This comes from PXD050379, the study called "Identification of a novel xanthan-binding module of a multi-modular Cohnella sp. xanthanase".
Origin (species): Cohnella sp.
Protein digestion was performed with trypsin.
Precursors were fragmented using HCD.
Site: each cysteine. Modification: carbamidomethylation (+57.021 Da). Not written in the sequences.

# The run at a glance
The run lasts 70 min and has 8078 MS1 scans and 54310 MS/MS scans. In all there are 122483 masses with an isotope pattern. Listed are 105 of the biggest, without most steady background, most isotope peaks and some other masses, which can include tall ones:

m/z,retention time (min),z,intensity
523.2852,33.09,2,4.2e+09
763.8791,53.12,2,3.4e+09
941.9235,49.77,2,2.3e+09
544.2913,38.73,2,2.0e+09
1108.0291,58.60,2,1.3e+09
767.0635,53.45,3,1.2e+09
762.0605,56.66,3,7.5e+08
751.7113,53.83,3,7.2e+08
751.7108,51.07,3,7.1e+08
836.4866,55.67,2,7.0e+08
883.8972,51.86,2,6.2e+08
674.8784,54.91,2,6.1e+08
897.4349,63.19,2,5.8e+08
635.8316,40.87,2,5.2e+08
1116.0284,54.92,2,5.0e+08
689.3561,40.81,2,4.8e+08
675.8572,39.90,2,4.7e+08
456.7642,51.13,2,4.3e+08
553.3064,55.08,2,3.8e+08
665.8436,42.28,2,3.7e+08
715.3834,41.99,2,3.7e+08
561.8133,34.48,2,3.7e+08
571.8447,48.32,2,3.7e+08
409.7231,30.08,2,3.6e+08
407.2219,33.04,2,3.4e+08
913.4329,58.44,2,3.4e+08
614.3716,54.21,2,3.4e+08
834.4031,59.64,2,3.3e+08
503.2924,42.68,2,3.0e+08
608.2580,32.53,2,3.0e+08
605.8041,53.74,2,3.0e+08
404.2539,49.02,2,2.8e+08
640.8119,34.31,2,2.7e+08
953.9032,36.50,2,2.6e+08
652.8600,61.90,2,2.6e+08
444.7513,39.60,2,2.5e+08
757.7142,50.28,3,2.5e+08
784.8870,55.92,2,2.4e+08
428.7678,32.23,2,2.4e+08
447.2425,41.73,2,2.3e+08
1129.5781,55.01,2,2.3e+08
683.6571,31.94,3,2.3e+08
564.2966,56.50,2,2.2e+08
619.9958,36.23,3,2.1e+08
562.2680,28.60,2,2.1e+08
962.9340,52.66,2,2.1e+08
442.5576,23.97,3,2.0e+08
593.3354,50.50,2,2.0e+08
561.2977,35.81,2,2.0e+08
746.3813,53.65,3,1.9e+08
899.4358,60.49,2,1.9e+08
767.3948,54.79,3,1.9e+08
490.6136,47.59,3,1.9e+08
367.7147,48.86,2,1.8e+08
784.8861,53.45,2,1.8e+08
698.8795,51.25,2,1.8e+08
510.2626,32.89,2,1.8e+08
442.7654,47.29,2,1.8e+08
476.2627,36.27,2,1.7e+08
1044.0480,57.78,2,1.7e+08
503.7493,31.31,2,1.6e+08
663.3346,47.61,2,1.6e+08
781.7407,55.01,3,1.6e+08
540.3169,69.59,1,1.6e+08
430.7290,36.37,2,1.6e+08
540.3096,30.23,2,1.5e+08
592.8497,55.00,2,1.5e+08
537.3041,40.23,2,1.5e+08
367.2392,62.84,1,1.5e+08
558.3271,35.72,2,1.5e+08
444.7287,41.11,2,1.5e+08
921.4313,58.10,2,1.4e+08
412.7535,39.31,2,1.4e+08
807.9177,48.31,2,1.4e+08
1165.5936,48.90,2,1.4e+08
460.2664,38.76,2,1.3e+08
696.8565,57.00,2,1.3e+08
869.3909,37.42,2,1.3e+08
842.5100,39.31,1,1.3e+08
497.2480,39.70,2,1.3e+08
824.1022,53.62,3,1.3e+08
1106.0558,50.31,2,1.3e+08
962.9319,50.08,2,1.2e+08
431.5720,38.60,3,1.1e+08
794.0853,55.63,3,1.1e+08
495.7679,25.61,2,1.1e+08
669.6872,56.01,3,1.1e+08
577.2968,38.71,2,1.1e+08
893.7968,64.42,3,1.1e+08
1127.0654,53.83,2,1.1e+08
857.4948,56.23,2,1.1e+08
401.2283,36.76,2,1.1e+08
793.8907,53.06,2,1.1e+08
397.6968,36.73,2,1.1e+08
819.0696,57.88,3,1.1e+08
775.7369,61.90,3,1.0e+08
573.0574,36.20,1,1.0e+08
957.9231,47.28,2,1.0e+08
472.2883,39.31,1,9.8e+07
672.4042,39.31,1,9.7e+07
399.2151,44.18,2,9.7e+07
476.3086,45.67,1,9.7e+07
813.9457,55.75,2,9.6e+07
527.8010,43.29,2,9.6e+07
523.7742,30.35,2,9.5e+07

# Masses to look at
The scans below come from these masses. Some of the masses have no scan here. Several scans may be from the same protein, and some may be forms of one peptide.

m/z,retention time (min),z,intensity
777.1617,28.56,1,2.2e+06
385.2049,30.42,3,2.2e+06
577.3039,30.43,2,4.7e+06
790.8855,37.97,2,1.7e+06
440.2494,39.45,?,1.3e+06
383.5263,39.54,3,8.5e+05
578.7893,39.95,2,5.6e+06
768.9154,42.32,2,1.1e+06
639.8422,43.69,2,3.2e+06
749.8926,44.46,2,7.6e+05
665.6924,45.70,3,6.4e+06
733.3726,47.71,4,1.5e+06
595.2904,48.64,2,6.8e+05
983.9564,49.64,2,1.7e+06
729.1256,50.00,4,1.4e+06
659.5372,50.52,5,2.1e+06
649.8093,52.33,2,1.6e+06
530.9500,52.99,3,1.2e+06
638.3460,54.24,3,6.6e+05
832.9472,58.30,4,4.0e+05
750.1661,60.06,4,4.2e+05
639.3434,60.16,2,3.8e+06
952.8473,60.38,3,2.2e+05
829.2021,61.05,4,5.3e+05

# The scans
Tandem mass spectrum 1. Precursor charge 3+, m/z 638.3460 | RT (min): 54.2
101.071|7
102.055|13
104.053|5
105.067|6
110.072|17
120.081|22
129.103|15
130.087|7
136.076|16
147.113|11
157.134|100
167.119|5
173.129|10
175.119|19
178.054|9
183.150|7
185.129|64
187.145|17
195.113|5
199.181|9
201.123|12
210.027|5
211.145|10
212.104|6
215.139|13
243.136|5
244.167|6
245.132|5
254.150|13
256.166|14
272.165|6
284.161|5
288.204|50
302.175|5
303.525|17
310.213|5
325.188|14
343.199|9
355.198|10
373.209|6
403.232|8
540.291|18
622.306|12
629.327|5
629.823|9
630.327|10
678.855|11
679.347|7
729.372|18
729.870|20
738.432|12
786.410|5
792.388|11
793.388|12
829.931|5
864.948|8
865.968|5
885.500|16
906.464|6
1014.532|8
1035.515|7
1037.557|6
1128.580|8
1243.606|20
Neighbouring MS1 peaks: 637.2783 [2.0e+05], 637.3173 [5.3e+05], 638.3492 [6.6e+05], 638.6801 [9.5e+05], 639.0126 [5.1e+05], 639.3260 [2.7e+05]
Match: AIASITIDNEFVVHDIR
Confidence in the match: 99%
Source protein: Putative septation protein SpoVG (spoVG, A0ABT6TRF4, Cohnella hashimotonis)
Matched peaks:
ion	m/z
a2	157.13
b2	185.13
y2	288.20
F immonium	120.08
y12²⁺ isotope	729.87
y10	1243.61
y1	175.12
y12²⁺	729.37
y4	540.29
IT-CO internal	187.15
H immonium	110.07
y7	885.50
b4-H2O	325.19
b3	256.17
IT internal	215.14
E immonium	102.06
y10²⁺	622.31
SI internal	201.12
y6	738.43
y11²⁺	678.86
SI-CO internal	173.13
b4	343.20
y9	1128.58
y3	403.23
y8	1014.53
y15²⁺	864.95
ASIT internal	373.21
b2-H2O	167.12

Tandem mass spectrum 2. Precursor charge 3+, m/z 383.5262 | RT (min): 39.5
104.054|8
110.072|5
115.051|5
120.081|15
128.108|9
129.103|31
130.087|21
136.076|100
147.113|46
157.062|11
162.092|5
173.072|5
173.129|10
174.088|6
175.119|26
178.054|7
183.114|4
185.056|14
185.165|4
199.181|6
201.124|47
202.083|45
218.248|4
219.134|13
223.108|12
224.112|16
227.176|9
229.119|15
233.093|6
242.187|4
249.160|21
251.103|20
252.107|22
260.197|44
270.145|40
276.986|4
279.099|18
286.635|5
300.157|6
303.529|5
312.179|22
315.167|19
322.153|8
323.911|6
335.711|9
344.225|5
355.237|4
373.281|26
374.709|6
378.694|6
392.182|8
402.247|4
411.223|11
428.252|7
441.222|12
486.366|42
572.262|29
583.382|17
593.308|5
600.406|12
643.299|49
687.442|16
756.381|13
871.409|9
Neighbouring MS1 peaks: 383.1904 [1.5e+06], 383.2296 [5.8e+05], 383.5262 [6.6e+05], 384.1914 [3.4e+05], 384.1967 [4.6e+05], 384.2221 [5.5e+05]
Match: LYDLAMEHR as its M+1 isotope
Confidence in the match: 99%
Source protein: Probable endonuclease 4 (nfo, A0ABT6TKI4, Cohnella hashimotonis)
Matched peaks:
ion	m/z
Y immonium	136.08
y5	643.30
y4	572.26
y1	175.12
y2	312.18
a2	249.16
y6	756.38
y3	441.22
y7	871.41
y5²⁺	322.15
b3	392.18
M immonium	104.05
y6²⁺	378.69
DLA internal	300.16
H immonium	110.07
y4²⁺	286.64

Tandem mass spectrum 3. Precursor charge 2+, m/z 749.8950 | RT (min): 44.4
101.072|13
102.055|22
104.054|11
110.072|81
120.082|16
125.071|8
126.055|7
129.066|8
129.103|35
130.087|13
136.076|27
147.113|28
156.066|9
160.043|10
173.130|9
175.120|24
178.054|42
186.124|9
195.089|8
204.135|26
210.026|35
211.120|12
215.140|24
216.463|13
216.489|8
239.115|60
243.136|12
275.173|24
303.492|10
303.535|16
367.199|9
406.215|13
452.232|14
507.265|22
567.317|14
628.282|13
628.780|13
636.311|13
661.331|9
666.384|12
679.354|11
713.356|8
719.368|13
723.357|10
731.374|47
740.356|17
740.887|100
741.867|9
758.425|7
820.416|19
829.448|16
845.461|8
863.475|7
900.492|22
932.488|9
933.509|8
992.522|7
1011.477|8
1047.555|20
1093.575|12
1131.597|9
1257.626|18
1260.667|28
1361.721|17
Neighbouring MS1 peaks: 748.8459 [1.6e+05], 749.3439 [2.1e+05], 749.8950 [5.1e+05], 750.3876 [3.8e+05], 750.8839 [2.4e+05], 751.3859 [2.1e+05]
Match: HTNVNIALETMAGK
Confidence in the match: 99%
Source protein: Probable endonuclease 4 (nfo, A0ABT6TKI4, Cohnella hashimotonis)
Matched peaks:
ion	m/z
precursor-H2O²⁺	740.89
H immonium	110.07
b2	239.12
y7-H2O	731.37
y1-H2O	129.10
y1	147.11
y12	1260.67
y2	204.14
y3	275.17
LE-CO internal	215.14
E immonium	102.06
y5	507.27
y10	1047.56
y8	820.42
y13	1361.72
b4	452.23
y6	636.31
y4	406.22
y1-NH3	130.09
AG-CO internal	101.07
LE internal	243.14
a2	211.12
b10	1093.58
b6	679.35
M immonium	104.05
y2-H2O	186.12
AG internal	129.07
b8-H2O	845.46
y9	933.51
b9	992.52
b8	863.48

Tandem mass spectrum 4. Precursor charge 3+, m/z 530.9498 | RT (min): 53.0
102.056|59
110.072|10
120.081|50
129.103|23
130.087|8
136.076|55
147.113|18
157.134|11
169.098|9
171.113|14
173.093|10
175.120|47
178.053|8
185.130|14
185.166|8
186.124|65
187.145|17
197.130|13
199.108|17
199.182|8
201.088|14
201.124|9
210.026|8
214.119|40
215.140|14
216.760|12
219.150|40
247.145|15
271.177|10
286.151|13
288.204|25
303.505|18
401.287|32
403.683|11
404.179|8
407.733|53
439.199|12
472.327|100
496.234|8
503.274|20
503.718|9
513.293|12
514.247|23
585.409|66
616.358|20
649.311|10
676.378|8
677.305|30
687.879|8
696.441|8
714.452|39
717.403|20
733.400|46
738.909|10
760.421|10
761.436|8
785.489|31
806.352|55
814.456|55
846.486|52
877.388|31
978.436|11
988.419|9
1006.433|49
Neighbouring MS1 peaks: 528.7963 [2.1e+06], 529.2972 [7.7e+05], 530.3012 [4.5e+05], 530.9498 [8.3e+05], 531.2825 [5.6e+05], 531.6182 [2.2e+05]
Match: ERPMYEAEIALLR
Confidence in the match: 99%
Source protein: Probable endonuclease 4 (nfo, A0ABT6TKI4, Cohnella hashimotonis)
Matched peaks:
ion	m/z
y4	472.33
y5	585.41
a1	102.06
b6	806.35
Y immonium	136.08
b8	1006.43
y1	175.12
y6	714.45
y3	401.29
b7	877.39
y7	785.49
b5	677.31
y2	288.20
b4	514.25
EA internal	201.09
IA internal	185.13
b2	286.15
b7²⁺	439.20
a8	978.44
b6²⁺	403.68
IA-CO internal	157.13
EA-CO internal	173.09
a5	649.31
y2-NH3	271.18
b8-H2O	988.42
b8²⁺	503.72
y6-H2O	696.44
b4-H2O	496.23

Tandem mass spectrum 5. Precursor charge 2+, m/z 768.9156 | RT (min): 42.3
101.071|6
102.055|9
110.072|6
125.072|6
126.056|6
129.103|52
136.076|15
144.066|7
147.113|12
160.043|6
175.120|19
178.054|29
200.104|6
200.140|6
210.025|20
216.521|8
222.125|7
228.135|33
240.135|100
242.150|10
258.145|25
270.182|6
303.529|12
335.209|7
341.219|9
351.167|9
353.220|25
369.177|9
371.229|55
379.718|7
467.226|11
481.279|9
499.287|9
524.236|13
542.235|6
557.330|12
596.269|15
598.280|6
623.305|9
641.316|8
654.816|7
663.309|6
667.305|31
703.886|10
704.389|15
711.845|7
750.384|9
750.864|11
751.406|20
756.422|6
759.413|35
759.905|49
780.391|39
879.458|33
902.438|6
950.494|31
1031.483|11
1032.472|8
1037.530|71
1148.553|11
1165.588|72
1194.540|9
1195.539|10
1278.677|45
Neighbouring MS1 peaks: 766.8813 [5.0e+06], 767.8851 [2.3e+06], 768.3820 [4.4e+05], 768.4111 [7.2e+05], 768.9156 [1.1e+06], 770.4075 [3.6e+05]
Match: EKIQSAVLAEYER as its M+1 isotope
Confidence in the match: 99%
Source protein: Putative septation protein SpoVG (spoVG, A0ABT6TRF4, Cohnella hashimotonis)
Matched peaks:
ion	m/z
b2-H2O	240.14
y10	1165.59
y9	1037.53
b3	371.23
y11	1278.68
y6	780.39
y7	879.46
y5	667.31
y8	950.49
b2	258.15
b3-H2O	353.22
y1	175.12
Y immonium	136.08
y12²⁺ isotope	704.39
y4	596.27
y3	467.23
y10-NH3	1148.55
y12²⁺	703.89
IQ internal	242.15
b4-H2O	481.28
a1	102.06
b4	499.29
Q immonium	101.07
b7	756.42

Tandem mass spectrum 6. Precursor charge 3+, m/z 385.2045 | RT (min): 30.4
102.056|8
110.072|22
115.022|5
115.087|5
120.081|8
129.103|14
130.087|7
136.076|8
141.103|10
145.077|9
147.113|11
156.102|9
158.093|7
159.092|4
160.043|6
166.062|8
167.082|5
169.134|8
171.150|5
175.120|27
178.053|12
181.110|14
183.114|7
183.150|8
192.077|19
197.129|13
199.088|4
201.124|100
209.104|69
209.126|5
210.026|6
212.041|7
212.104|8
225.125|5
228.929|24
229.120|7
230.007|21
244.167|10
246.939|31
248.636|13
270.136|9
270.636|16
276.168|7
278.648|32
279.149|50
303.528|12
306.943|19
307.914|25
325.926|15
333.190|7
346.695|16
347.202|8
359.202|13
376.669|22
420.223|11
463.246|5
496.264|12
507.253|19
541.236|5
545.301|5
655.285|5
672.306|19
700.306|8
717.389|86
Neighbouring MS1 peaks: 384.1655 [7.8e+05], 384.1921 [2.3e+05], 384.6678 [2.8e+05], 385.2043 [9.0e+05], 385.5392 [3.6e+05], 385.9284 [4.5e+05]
Match: DIAHPISSGTR
Confidence in the match: 99%
Source protein: Putative septation protein SpoVG (spoVG, A0ABT6TRF4, Cohnella hashimotonis)
Matched peaks:
ion	m/z
a2	201.12
y7	717.39
y1	175.12
H immonium	110.07
y5	507.25
y7²⁺	359.20
y4	420.22
b2	229.12
y2	276.17
y1-NH3	158.09
y3	333.19
y9²⁺	463.25

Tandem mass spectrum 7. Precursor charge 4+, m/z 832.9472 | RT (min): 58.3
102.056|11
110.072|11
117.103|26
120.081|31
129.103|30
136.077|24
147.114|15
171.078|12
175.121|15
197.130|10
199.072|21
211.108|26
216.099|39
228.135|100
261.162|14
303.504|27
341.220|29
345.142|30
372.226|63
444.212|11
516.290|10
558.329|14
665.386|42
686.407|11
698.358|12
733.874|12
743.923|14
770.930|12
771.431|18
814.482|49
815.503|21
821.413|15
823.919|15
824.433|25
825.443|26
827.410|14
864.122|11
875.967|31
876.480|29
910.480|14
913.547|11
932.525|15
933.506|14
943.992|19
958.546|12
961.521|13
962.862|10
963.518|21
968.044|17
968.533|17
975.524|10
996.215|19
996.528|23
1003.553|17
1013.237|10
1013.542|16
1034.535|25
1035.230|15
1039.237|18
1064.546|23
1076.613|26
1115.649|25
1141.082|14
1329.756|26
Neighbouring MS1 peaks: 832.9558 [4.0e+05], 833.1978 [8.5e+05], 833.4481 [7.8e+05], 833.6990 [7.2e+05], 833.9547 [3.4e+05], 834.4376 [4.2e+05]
Match: VQLFLSQPLHVAEAFNGM[+15.9949]PGVYVPVKDTVR as its M+1 isotope
Confidence in the match: 80%
Also possible: VQLFLSQPLHVAEAFN[+0.9840]GM[+15.9949]PGVYVPVKDTVR, probability 5%
Either deamidation, or the instrument picked a heavier isotope.
Source protein: ATP synthase subunit beta (atpD, A0ABT6TWT1, Cohnella hashimotonis)
Matched peaks, assuming the first:
ion	m/z
b2	228.14
y7	814.48
y12²⁺	665.39
F immonium	120.08
b3	341.22
y12	1329.76
b2-NH3	211.11
y9	1076.61
y15²⁺	824.43
Y immonium	136.08
y27³⁺	996.53
y1	175.12
H immonium	110.07
E immonium	102.06
y8	913.55

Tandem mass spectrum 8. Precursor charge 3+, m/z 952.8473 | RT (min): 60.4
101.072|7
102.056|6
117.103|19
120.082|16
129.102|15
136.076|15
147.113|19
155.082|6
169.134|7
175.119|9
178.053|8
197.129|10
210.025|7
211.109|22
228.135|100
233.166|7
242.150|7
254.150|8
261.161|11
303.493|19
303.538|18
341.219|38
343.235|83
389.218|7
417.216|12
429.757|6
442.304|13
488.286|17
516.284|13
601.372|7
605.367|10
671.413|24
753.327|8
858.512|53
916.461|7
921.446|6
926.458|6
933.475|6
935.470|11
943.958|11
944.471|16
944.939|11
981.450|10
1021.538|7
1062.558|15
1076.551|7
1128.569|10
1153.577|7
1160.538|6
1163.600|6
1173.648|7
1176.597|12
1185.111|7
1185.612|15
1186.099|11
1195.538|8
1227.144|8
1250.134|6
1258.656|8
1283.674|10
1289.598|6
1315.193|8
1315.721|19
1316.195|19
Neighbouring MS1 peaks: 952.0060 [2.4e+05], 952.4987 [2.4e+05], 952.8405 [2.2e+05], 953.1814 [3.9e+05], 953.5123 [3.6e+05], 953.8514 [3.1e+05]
Match: VQLFLSQPLHVAEAFNGM[+15.9949]PGVYVPVK
Confidence in the match: 90%
Source protein: ATP synthase subunit beta (atpD, A0ABT6TWT1, Cohnella hashimotonis)
Matched peaks:
ion	m/z
b2	228.14
y3	343.24
y8	858.51
b3	341.22
b2-NH3	211.11
y1	147.11
b4	488.29
F immonium	120.08
y1-H2O	129.10
Y immonium	136.08
y22²⁺ isotope	1185.61
y10	1062.56
y4	442.30
PGVYV internal	516.28
y11	1176.60
PGVY internal	417.22
LF internal	261.16
VP internal	197.13
y5	605.37
y21²⁺	1128.57
y23²⁺	1258.66
y24²⁺	1315.19
PGV internal	254.15
QLF internal	389.22
y20-NH3²⁺	1076.55
QL internal	242.15
Q immonium	101.07
y22²⁺	1185.11
LF-CO internal	233.17
b5	601.37
VP-CO internal	169.13
y23-NH3²⁺	1250.13
PG internal	155.08
y8²⁺	429.76
E immonium	102.06

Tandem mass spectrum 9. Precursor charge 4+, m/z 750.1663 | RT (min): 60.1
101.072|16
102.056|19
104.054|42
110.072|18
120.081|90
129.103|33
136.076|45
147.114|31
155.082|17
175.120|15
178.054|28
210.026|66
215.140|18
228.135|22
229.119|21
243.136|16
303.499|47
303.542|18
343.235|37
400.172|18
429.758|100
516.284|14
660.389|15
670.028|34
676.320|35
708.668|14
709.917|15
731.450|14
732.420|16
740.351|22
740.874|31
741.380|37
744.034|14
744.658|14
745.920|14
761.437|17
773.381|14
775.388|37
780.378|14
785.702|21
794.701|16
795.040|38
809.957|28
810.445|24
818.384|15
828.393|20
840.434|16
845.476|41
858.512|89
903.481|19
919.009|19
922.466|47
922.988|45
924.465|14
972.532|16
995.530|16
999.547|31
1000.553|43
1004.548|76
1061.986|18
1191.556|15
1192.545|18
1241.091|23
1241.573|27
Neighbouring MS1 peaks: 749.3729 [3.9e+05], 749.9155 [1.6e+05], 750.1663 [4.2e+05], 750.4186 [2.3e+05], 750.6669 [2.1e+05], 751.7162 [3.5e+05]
Match: RVQLFLSQPLHVAEAFNGMPGVYVPVK as its M+1 isotope
Confidence in the match: 85%
Source protein: ATP synthase subunit beta (atpD, A0ABT6TWT1, Cohnella hashimotonis)
Matched peaks:
ion	m/z
y8²⁺	429.76
F immonium	120.08
y8	858.51
b18²⁺	1004.55
Y immonium	136.08
M immonium	104.05
b15²⁺	845.48
y3	343.24
b18³⁺	670.03
y1-H2O	129.10
y1	147.11
precursor³⁺	999.55
b14²⁺	809.96
E immonium	102.06
b16²⁺	919.01
H immonium	110.07
Q immonium	101.07
y9-NH3	972.53
b18-H2O²⁺	995.53
b12²⁺	709.92
b11²⁺	660.39
PGVYV internal	516.28

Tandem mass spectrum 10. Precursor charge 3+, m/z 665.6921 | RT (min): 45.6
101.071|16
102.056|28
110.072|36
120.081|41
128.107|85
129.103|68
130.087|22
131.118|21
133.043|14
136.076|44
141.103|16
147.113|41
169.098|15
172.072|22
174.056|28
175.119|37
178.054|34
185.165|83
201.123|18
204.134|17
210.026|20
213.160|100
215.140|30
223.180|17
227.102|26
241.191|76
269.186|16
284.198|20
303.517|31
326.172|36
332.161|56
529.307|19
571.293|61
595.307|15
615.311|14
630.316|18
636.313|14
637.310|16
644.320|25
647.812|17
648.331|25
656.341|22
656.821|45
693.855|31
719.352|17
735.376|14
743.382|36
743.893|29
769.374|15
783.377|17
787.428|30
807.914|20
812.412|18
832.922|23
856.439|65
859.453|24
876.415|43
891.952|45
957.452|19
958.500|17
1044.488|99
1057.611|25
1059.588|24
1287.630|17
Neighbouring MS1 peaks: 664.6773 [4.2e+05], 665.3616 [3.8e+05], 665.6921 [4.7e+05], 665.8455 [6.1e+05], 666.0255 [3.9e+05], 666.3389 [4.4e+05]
Match: VLAPEVVGEEHYAVAQGVK
Confidence in the match: 90%
Source protein: ATP synthase subunit beta (atpD, A0ABT6TWT1, Cohnella hashimotonis)
Matched peaks:
ion	m/z
b2	213.16
a2	185.17
y1-H2O	129.10
y16²⁺	856.44
y16³⁺	571.29
y17²⁺	891.95
Y immonium	136.08
y1	147.11
H immonium	110.07
y14²⁺	743.38
PEV internal	326.17
y13²⁺	693.86
E immonium	102.06
y12²⁺	644.32
y1-NH3	130.09
y15²⁺	807.91
b3	284.20
y12	1287.63
Q immonium	101.07

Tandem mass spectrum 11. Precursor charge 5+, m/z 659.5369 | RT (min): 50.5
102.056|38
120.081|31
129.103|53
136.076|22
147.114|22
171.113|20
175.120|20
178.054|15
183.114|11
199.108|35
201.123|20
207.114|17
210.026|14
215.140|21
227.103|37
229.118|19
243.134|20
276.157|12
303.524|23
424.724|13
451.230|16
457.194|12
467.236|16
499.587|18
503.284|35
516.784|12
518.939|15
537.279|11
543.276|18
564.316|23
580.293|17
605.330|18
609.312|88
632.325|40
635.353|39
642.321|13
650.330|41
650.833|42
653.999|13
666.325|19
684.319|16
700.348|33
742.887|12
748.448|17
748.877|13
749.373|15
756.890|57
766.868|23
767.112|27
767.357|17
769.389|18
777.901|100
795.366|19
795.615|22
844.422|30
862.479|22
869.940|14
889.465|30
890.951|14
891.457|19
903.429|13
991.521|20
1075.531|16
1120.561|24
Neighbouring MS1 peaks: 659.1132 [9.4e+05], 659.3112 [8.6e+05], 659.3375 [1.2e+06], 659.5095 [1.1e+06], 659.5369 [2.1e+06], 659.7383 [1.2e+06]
Match: SFKEILEGKHDDLPEPAFHNVGSIEGAVEK as its M+1 isotope
Confidence in the match: 90%
Source protein: ATP synthase subunit beta (atpD, A0ABT6TWT1, Cohnella hashimotonis)
Matched peaks:
ion	m/z
y15²⁺	777.90
b13²⁺	756.89
y1-H2O	129.10
y6	632.33
E immonium	102.06
y5	503.28
b12²⁺	700.35
F immonium	120.08
y9	889.47
y1	147.11
y17²⁺ isotope	891.46
y11-NH3²⁺	543.28
y15-NH3²⁺	769.39
b5	605.33
a2	207.11
b15³⁺	580.29
b12³⁺	467.24
y15³⁺	518.94
b15²⁺	869.94
y17²⁺	890.95
b9²⁺	516.78
y2	276.16
b14³⁺	537.28

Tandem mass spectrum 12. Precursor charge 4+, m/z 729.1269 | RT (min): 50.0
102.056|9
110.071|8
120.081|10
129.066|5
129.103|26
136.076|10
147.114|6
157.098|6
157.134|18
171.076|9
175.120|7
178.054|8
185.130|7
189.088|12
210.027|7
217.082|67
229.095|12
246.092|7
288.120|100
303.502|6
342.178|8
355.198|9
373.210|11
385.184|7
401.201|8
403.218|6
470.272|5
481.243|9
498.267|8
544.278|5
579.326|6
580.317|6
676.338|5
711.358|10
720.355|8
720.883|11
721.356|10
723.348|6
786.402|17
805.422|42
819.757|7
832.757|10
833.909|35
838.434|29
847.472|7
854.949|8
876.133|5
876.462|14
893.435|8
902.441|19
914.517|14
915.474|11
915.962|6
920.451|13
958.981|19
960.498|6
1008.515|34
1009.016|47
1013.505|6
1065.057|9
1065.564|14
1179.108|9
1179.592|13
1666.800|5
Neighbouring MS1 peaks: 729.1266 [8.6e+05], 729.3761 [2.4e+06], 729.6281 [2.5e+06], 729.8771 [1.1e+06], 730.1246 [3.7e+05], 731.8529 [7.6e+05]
Match: TDAIGVNNIVLHPGAYTEKDPEYGIAR
Confidence in the match: 99%
Source protein: Probable endonuclease 4 (nfo, A0ABT6TKI4, Cohnella hashimotonis)
Matched peaks:
ion	m/z
b3	288.12
b2	217.08
y18²⁺ isotope	1009.02
y7	805.42
y15²⁺	833.91
y18²⁺	1008.52
y23³⁺	838.43
GV-CO internal	129.10
y17²⁺	958.98
y16²⁺	902.44
AI-CO internal	157.13
y21³⁺	786.40
y24³⁺ isotope	876.46
y19²⁺ isotope	1065.56
y8	920.45
a2	189.09
NN internal	229.10
a4	373.21
y12²⁺	721.36
Y immonium	136.08
E immonium	102.06
y21²⁺	1179.11
y12³⁺	481.24
y19²⁺	1065.06
NNI internal	342.18
H immonium	110.07
y16-H2O²⁺	893.44
b4	401.20
GVNN internal	385.18
AI internal	185.13
y1	175.12
y7²⁺	403.22
GV internal	157.10
y5	579.33
y24³⁺	876.13
GA internal	129.07
y15	1666.80

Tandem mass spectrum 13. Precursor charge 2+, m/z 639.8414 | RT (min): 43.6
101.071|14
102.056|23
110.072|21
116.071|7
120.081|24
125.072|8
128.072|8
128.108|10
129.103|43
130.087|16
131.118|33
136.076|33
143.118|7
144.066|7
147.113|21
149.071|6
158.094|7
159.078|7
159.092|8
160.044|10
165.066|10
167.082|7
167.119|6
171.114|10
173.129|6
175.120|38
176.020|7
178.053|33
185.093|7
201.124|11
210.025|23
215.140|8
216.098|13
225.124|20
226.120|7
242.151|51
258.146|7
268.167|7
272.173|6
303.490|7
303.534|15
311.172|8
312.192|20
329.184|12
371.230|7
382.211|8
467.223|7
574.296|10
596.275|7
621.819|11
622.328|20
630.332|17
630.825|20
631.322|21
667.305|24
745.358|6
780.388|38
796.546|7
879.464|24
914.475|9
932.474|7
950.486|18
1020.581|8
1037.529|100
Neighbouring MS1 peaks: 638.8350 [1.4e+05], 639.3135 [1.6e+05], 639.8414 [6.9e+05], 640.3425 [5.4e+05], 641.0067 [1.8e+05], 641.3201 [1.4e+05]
Match: IQSAVLAEYER
Confidence in the match: 99%
Source protein: Putative septation protein SpoVG (spoVG, A0ABT6TRF4, Cohnella hashimotonis)
Matched peaks:
ion	m/z
y9	1037.53
b2	242.15
y6	780.39
y1	175.12
Y immonium	136.08
y7	879.46
y5	667.31
E immonium	102.06
precursor-NH3²⁺	631.32
b2-NH3	225.12
precursor-H2O²⁺	630.83
y8	950.49
Q immonium	101.07
QS internal	216.10
b3	329.18
AV internal	171.11
y10-H2O²⁺	574.30
b4-H2O	382.21
b3-H2O	311.17
SA internal	159.08
SAVL internal	371.23
y4	596.28
y8-H2O	932.47
AV-CO internal	143.12
y1-NH3	158.09
SAV internal	258.15
y3	467.22

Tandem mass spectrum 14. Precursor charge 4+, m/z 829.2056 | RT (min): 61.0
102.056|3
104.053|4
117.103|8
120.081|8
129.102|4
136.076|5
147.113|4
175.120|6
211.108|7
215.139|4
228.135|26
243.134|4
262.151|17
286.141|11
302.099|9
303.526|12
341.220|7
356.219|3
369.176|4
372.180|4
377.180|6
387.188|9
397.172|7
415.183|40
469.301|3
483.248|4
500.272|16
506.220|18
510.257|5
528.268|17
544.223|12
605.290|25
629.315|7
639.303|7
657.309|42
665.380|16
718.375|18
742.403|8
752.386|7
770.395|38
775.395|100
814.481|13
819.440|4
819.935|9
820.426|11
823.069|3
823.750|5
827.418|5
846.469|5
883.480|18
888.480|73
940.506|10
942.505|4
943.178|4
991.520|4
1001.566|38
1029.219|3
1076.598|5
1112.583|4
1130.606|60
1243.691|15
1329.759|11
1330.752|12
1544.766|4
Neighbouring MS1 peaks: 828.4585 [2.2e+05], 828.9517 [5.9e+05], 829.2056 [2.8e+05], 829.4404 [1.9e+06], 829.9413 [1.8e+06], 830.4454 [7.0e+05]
Match: VQLFLSQPLHVAEAFNGMPGVYVPVKDTVR as its M+2 isotope
Confidence in the match: 50%
Also possible: VQLFLSQPLHVAEAFN[+0.9840]GMPGVYVPVKDTVR as its M+1 isotope, probability 10%
Either deamidation, or the instrument picked a heavier isotope.
Source protein: ATP synthase subunit beta (atpD, A0ABT6TWT1, Cohnella hashimotonis), if the peptide is right
Matched peaks, assuming the first:
ion	m/z
b2	228.14
y12²⁺	665.38
y7	814.48
y12 isotope	1330.75
y12	1329.76
F immonium	120.08
b2-NH3	211.11
b3	341.22
y1	175.12
Y immonium	136.08
M immonium	104.05
E immonium	102.06

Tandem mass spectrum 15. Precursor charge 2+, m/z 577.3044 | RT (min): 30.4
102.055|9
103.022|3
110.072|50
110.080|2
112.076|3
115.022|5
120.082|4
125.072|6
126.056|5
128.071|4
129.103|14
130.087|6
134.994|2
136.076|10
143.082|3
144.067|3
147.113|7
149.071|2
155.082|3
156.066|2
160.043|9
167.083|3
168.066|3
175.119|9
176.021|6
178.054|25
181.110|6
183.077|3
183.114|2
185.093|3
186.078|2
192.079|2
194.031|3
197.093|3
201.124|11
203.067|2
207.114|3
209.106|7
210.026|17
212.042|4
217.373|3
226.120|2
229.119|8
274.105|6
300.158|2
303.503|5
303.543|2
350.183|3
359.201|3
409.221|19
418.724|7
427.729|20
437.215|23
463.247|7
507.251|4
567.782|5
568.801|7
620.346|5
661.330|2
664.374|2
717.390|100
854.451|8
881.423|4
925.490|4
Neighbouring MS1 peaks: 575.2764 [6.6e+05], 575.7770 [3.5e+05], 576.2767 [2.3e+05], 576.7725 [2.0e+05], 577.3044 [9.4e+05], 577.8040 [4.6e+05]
The same neutral mass as scan 6, in a different charge state and at about the same time. Shared peaks include that scan's b2, y1, y5, y7, y7²⁺ and y9²⁺.
Match: DIAHPISSGTR
Confidence in the match: 99%
Source protein: Putative septation protein SpoVG (spoVG, A0ABT6TRF4, Cohnella hashimotonis)
Matched peaks:
ion	m/z
y7	717.39
H immonium	110.07
b4	437.22
y8²⁺	427.73
a4	409.22
a2	201.12
y1	175.12
b2	229.12
y8	854.45
AH internal	209.11
y9²⁺	463.25
y8-H2O²⁺	418.72
AH-CO internal	181.11
y6	620.35
y9	925.49
y5	507.25
y7²⁺	359.20
b3	300.16

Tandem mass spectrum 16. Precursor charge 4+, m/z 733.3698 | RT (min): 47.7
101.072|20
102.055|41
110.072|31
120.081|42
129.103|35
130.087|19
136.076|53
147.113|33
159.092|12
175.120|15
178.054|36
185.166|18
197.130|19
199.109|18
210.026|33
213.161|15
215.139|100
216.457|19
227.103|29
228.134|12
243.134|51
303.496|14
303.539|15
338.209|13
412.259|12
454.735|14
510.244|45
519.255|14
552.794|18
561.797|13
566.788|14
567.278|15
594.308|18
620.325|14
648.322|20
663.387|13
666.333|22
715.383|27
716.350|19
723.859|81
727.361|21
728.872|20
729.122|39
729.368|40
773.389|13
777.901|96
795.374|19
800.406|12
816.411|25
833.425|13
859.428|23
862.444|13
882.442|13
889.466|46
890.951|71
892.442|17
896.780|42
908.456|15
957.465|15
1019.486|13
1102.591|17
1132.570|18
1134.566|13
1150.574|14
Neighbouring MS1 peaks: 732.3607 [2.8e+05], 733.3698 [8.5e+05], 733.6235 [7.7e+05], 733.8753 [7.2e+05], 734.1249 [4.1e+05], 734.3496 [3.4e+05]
Match: EILEGKHDDLPEPAFHNVGSIEGAVEK
Confidence in the match: 90%
Source protein: ATP synthase subunit beta (atpD, A0ABT6TWT1, Cohnella hashimotonis)
Matched peaks:
ion	m/z
a2	215.14
y15²⁺	777.90
y17²⁺	890.95
b2	243.13
y9	889.47
b9-H2O²⁺	510.24
F immonium	120.08
y25³⁺	896.78
a1	102.06
y14²⁺	729.37
precursor-NH3⁴⁺	729.12
y1-H2O	129.10
y1	147.11
H immonium	110.07
PE internal	227.10
precursor-H2O⁴⁺	728.87
b17³⁺	648.32
y1-NH3	130.09
b10-H2O	1132.57
PE-CO internal	199.11
y17³⁺	594.31
y11	1102.59
b10-NH3²⁺	567.28
b9²⁺	519.26
y12²⁺	620.33
b10	1150.57
b10-H2O²⁺	566.79
y17-NH3²⁺	882.44
b3-H2O	338.21
y16-H2O²⁺	833.43
b9-H2O	1019.49
GAV internal	228.13

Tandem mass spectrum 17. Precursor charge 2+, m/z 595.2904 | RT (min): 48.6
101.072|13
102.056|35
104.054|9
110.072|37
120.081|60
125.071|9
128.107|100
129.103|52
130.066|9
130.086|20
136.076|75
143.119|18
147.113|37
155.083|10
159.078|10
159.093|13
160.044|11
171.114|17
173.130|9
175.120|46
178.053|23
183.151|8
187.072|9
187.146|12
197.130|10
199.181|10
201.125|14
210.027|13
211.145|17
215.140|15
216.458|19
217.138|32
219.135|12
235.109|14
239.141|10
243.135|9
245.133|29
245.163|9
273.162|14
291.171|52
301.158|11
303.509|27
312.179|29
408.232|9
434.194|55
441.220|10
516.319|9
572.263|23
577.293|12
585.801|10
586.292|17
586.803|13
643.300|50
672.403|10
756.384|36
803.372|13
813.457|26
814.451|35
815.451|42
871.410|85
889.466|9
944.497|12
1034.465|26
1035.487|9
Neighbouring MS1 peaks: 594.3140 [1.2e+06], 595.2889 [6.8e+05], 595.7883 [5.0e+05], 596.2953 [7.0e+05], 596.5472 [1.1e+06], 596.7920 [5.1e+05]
Match: [+42.0106]-LYDLAMEHR
Confidence in the match: 90%
Source protein: Probable endonuclease 4 (nfo, A0ABT6TKI4, Cohnella hashimotonis)
Matched peaks:
ion	m/z
a1	128.11
y7	871.41
Y immonium	136.08
b3	434.19
a2	291.17
y5	643.30
y1	175.12
H immonium	110.07
y6	756.38
E immonium	102.06
y2	312.18
y4	572.26
b2-H2O	301.16
y3	441.22
M immonium	104.05

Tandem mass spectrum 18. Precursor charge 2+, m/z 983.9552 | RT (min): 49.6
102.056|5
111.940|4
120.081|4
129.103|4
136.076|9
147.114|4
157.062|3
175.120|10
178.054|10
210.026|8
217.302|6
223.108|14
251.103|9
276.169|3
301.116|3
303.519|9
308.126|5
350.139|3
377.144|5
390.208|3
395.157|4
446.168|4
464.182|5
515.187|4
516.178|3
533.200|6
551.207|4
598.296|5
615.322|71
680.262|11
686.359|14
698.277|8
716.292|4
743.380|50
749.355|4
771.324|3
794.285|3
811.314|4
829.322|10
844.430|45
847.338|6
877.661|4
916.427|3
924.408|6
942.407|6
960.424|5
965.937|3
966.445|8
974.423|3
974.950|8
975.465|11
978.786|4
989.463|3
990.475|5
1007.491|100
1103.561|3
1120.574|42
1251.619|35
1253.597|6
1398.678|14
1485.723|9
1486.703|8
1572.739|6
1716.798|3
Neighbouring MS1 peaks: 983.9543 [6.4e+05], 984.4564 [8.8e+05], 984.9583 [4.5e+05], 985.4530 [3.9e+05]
Match: SYGSSSFMIYTGAPQNTR
Confidence in the match: 99%
Source protein: Probable endonuclease 4 (nfo, A0ABT6TKI4, Cohnella hashimotonis)
Matched peaks:
ion	m/z
y9	1007.49
y5	615.32
y7	743.38
y8	844.43
y10	1120.57
y11	1251.62
a2	223.11
y12	1398.68
y6	686.36
b8-H2O	829.32
y1	175.12
b2	251.10
y13	1485.72
Y immonium	136.08
b7-H2O	698.28
precursor-H2O²⁺	974.95
b9-H2O	942.41
y14	1572.74
b8	847.34
b5-H2O	464.18
y5-NH3	598.30
b9	960.42
b4-H2O	377.14
y9-NH3	990.48
b3	308.13
F immonium	120.08
b6-H2O	551.21
b4	395.16
b7	716.29
y16	1716.80
y3	390.21
y2	276.17
y10-NH3	1103.56

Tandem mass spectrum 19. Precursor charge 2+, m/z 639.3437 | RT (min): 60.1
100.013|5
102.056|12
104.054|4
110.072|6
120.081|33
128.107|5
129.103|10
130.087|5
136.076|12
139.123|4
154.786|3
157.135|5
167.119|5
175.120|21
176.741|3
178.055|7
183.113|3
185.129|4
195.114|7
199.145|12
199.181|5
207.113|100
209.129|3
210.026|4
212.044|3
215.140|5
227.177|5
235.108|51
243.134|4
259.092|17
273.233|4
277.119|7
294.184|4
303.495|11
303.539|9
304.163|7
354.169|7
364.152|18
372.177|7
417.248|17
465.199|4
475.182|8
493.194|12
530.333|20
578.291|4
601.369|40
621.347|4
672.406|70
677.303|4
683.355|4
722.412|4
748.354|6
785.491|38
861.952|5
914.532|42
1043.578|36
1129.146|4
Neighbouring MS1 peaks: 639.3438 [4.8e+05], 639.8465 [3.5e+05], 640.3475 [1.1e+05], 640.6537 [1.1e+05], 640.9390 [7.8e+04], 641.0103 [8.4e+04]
Match: SFEELAAIIER
Confidence in the match: 99%
Source protein: Probable endonuclease 4 (nfo, A0ABT6TKI4, Cohnella hashimotonis)
Matched peaks:
ion	m/z
a2	207.11
y6	672.41
b2	235.11
y8	914.53
y5	601.37
y7	785.49
y9	1043.58
F immonium	120.08
y1	175.12
y4	530.33
b3	364.15
EE internal	259.09
y3	417.25
E immonium	102.06
b4	493.19
b4-H2O	475.18
EEL-H2O internal	354.17
EEL internal	372.18
FE internal	277.12
y2	304.16
b7	748.35
EL-CO internal	215.14
II-CO internal	199.18
LA-CO internal	157.14
II internal	227.18
a4	465.20
EL internal	243.13
LA internal	185.13

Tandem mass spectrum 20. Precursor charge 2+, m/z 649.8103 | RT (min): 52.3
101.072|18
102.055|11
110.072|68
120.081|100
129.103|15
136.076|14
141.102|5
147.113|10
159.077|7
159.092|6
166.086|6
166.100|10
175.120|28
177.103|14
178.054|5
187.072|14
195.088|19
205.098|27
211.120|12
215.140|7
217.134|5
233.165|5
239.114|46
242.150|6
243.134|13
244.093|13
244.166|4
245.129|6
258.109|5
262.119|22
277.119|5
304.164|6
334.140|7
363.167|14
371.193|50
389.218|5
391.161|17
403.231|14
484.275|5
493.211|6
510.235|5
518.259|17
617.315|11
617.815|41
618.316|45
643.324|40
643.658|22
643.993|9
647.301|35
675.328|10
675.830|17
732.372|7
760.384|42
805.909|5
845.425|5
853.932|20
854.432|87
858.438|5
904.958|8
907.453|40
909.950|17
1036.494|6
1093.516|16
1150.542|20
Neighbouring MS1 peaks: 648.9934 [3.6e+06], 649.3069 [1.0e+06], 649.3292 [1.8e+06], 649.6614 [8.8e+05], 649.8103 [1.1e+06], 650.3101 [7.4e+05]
Match: FGGEFLEDVER as its M+1 isotope
Confidence in the match: 99%
Source protein: Probable endonuclease 4 (nfo, A0ABT6TKI4, Cohnella hashimotonis)
Matched peaks:
ion	m/z
F immonium	120.08
y6	760.38
y7	907.45
y5	647.30
y1	175.12
b2	205.10
b3	262.12
y10	1150.54
b4	391.16
y4	518.26
y9	1093.52
y3	403.23
a2	177.10
a4	363.17
GGE internal	244.09
E immonium	102.06
GEF internal	334.14
y8	1036.49
y2	304.16
y8-NH3²⁺	510.24

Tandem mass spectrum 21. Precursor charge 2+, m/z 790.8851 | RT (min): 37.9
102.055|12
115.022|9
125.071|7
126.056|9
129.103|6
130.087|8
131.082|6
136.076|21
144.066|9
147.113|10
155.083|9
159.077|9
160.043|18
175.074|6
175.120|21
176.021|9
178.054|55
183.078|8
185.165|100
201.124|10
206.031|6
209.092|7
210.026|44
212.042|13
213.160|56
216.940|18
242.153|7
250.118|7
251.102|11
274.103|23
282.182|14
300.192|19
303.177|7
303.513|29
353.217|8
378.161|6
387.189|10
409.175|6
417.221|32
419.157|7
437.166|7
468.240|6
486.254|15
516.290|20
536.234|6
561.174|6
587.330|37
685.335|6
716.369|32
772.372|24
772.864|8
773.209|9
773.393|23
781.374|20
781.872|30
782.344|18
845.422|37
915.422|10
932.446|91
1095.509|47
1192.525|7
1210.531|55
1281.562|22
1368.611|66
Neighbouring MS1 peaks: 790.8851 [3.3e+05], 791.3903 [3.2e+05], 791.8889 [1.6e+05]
Match: unassigned

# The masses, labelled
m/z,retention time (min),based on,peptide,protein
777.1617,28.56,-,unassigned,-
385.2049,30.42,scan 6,DIAHPISSGTR,spoVG
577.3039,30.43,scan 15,DIAHPISSGTR,spoVG
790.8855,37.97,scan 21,unassigned,-
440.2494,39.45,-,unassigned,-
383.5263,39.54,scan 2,LYDLAMEHR as its M+1 isotope,nfo
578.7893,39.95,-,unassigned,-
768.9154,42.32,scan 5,EKIQSAVLAEYER as its M+1 isotope,spoVG
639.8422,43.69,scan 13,IQSAVLAEYER,spoVG
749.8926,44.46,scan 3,HTNVNIALETMAGK,nfo
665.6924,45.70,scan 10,VLAPEVVGEEHYAVAQGVK,atpD
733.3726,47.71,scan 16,EILEGKHDDLPEPAFHNVGSIEGAVEK,atpD
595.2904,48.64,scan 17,[+42.0106]-LYDLAMEHR,nfo
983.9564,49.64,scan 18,SYGSSSFMIYTGAPQNTR,nfo
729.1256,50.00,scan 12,TDAIGVNNIVLHPGAYTEKDPEYGIAR,nfo
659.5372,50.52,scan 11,SFKEILEGKHDDLPEPAFHNVGSIEGAVEK as its M+1 isotope,atpD
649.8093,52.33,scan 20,FGGEFLEDVER as its M+1 isotope,nfo
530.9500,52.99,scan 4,ERPMYEAEIALLR,nfo
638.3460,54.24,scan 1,AIASITIDNEFVVHDIR,spoVG
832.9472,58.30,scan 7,VQLFLSQPLHVAEAFNGM[+15.9949]PGVYVPVKDTVR as its M+1 isotope (uncertain),atpD
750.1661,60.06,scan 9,RVQLFLSQPLHVAEAFNGMPGVYVPVK as its M+1 isotope,atpD
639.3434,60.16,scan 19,SFEELAAIIER,nfo
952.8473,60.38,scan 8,VQLFLSQPLHVAEAFNGM[+15.9949]PGVYVPVK,atpD
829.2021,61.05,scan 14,VQLFLSQPLHVAEAFNGMPGVYVPVKDTVR as its M+2 isotope (only a guess),"atpD, if the peptide is right"

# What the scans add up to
- Scans 1, 5, 6, 13 and 15: 4 peptides of Putative septation protein SpoVG (spoVG, A0ABT6TRF4, Cohnella hashimotonis). These scans cover residues 19-35 and 59-82 of its 95 residues.
- Scans 2, 3, 4, 12, 17, 18, 19 and 20: 7 peptides of Probable endonuclease 4 (nfo, A0ABT6TKI4, Cohnella hashimotonis). These scans cover residues 24-41, 97-123, 137-150, 157-167, 270-282, 289-299 and 340-348 of its 376 residues.
- Scans 7, 8, 9, 10, 11 and 16: 6 peptides of ATP synthase subunit beta (atpD, A0ABT6TWT1, Cohnella hashimotonis). These scans cover residues 348-366 and 400-460 of its 468 residues. Scan 14 may belong here too.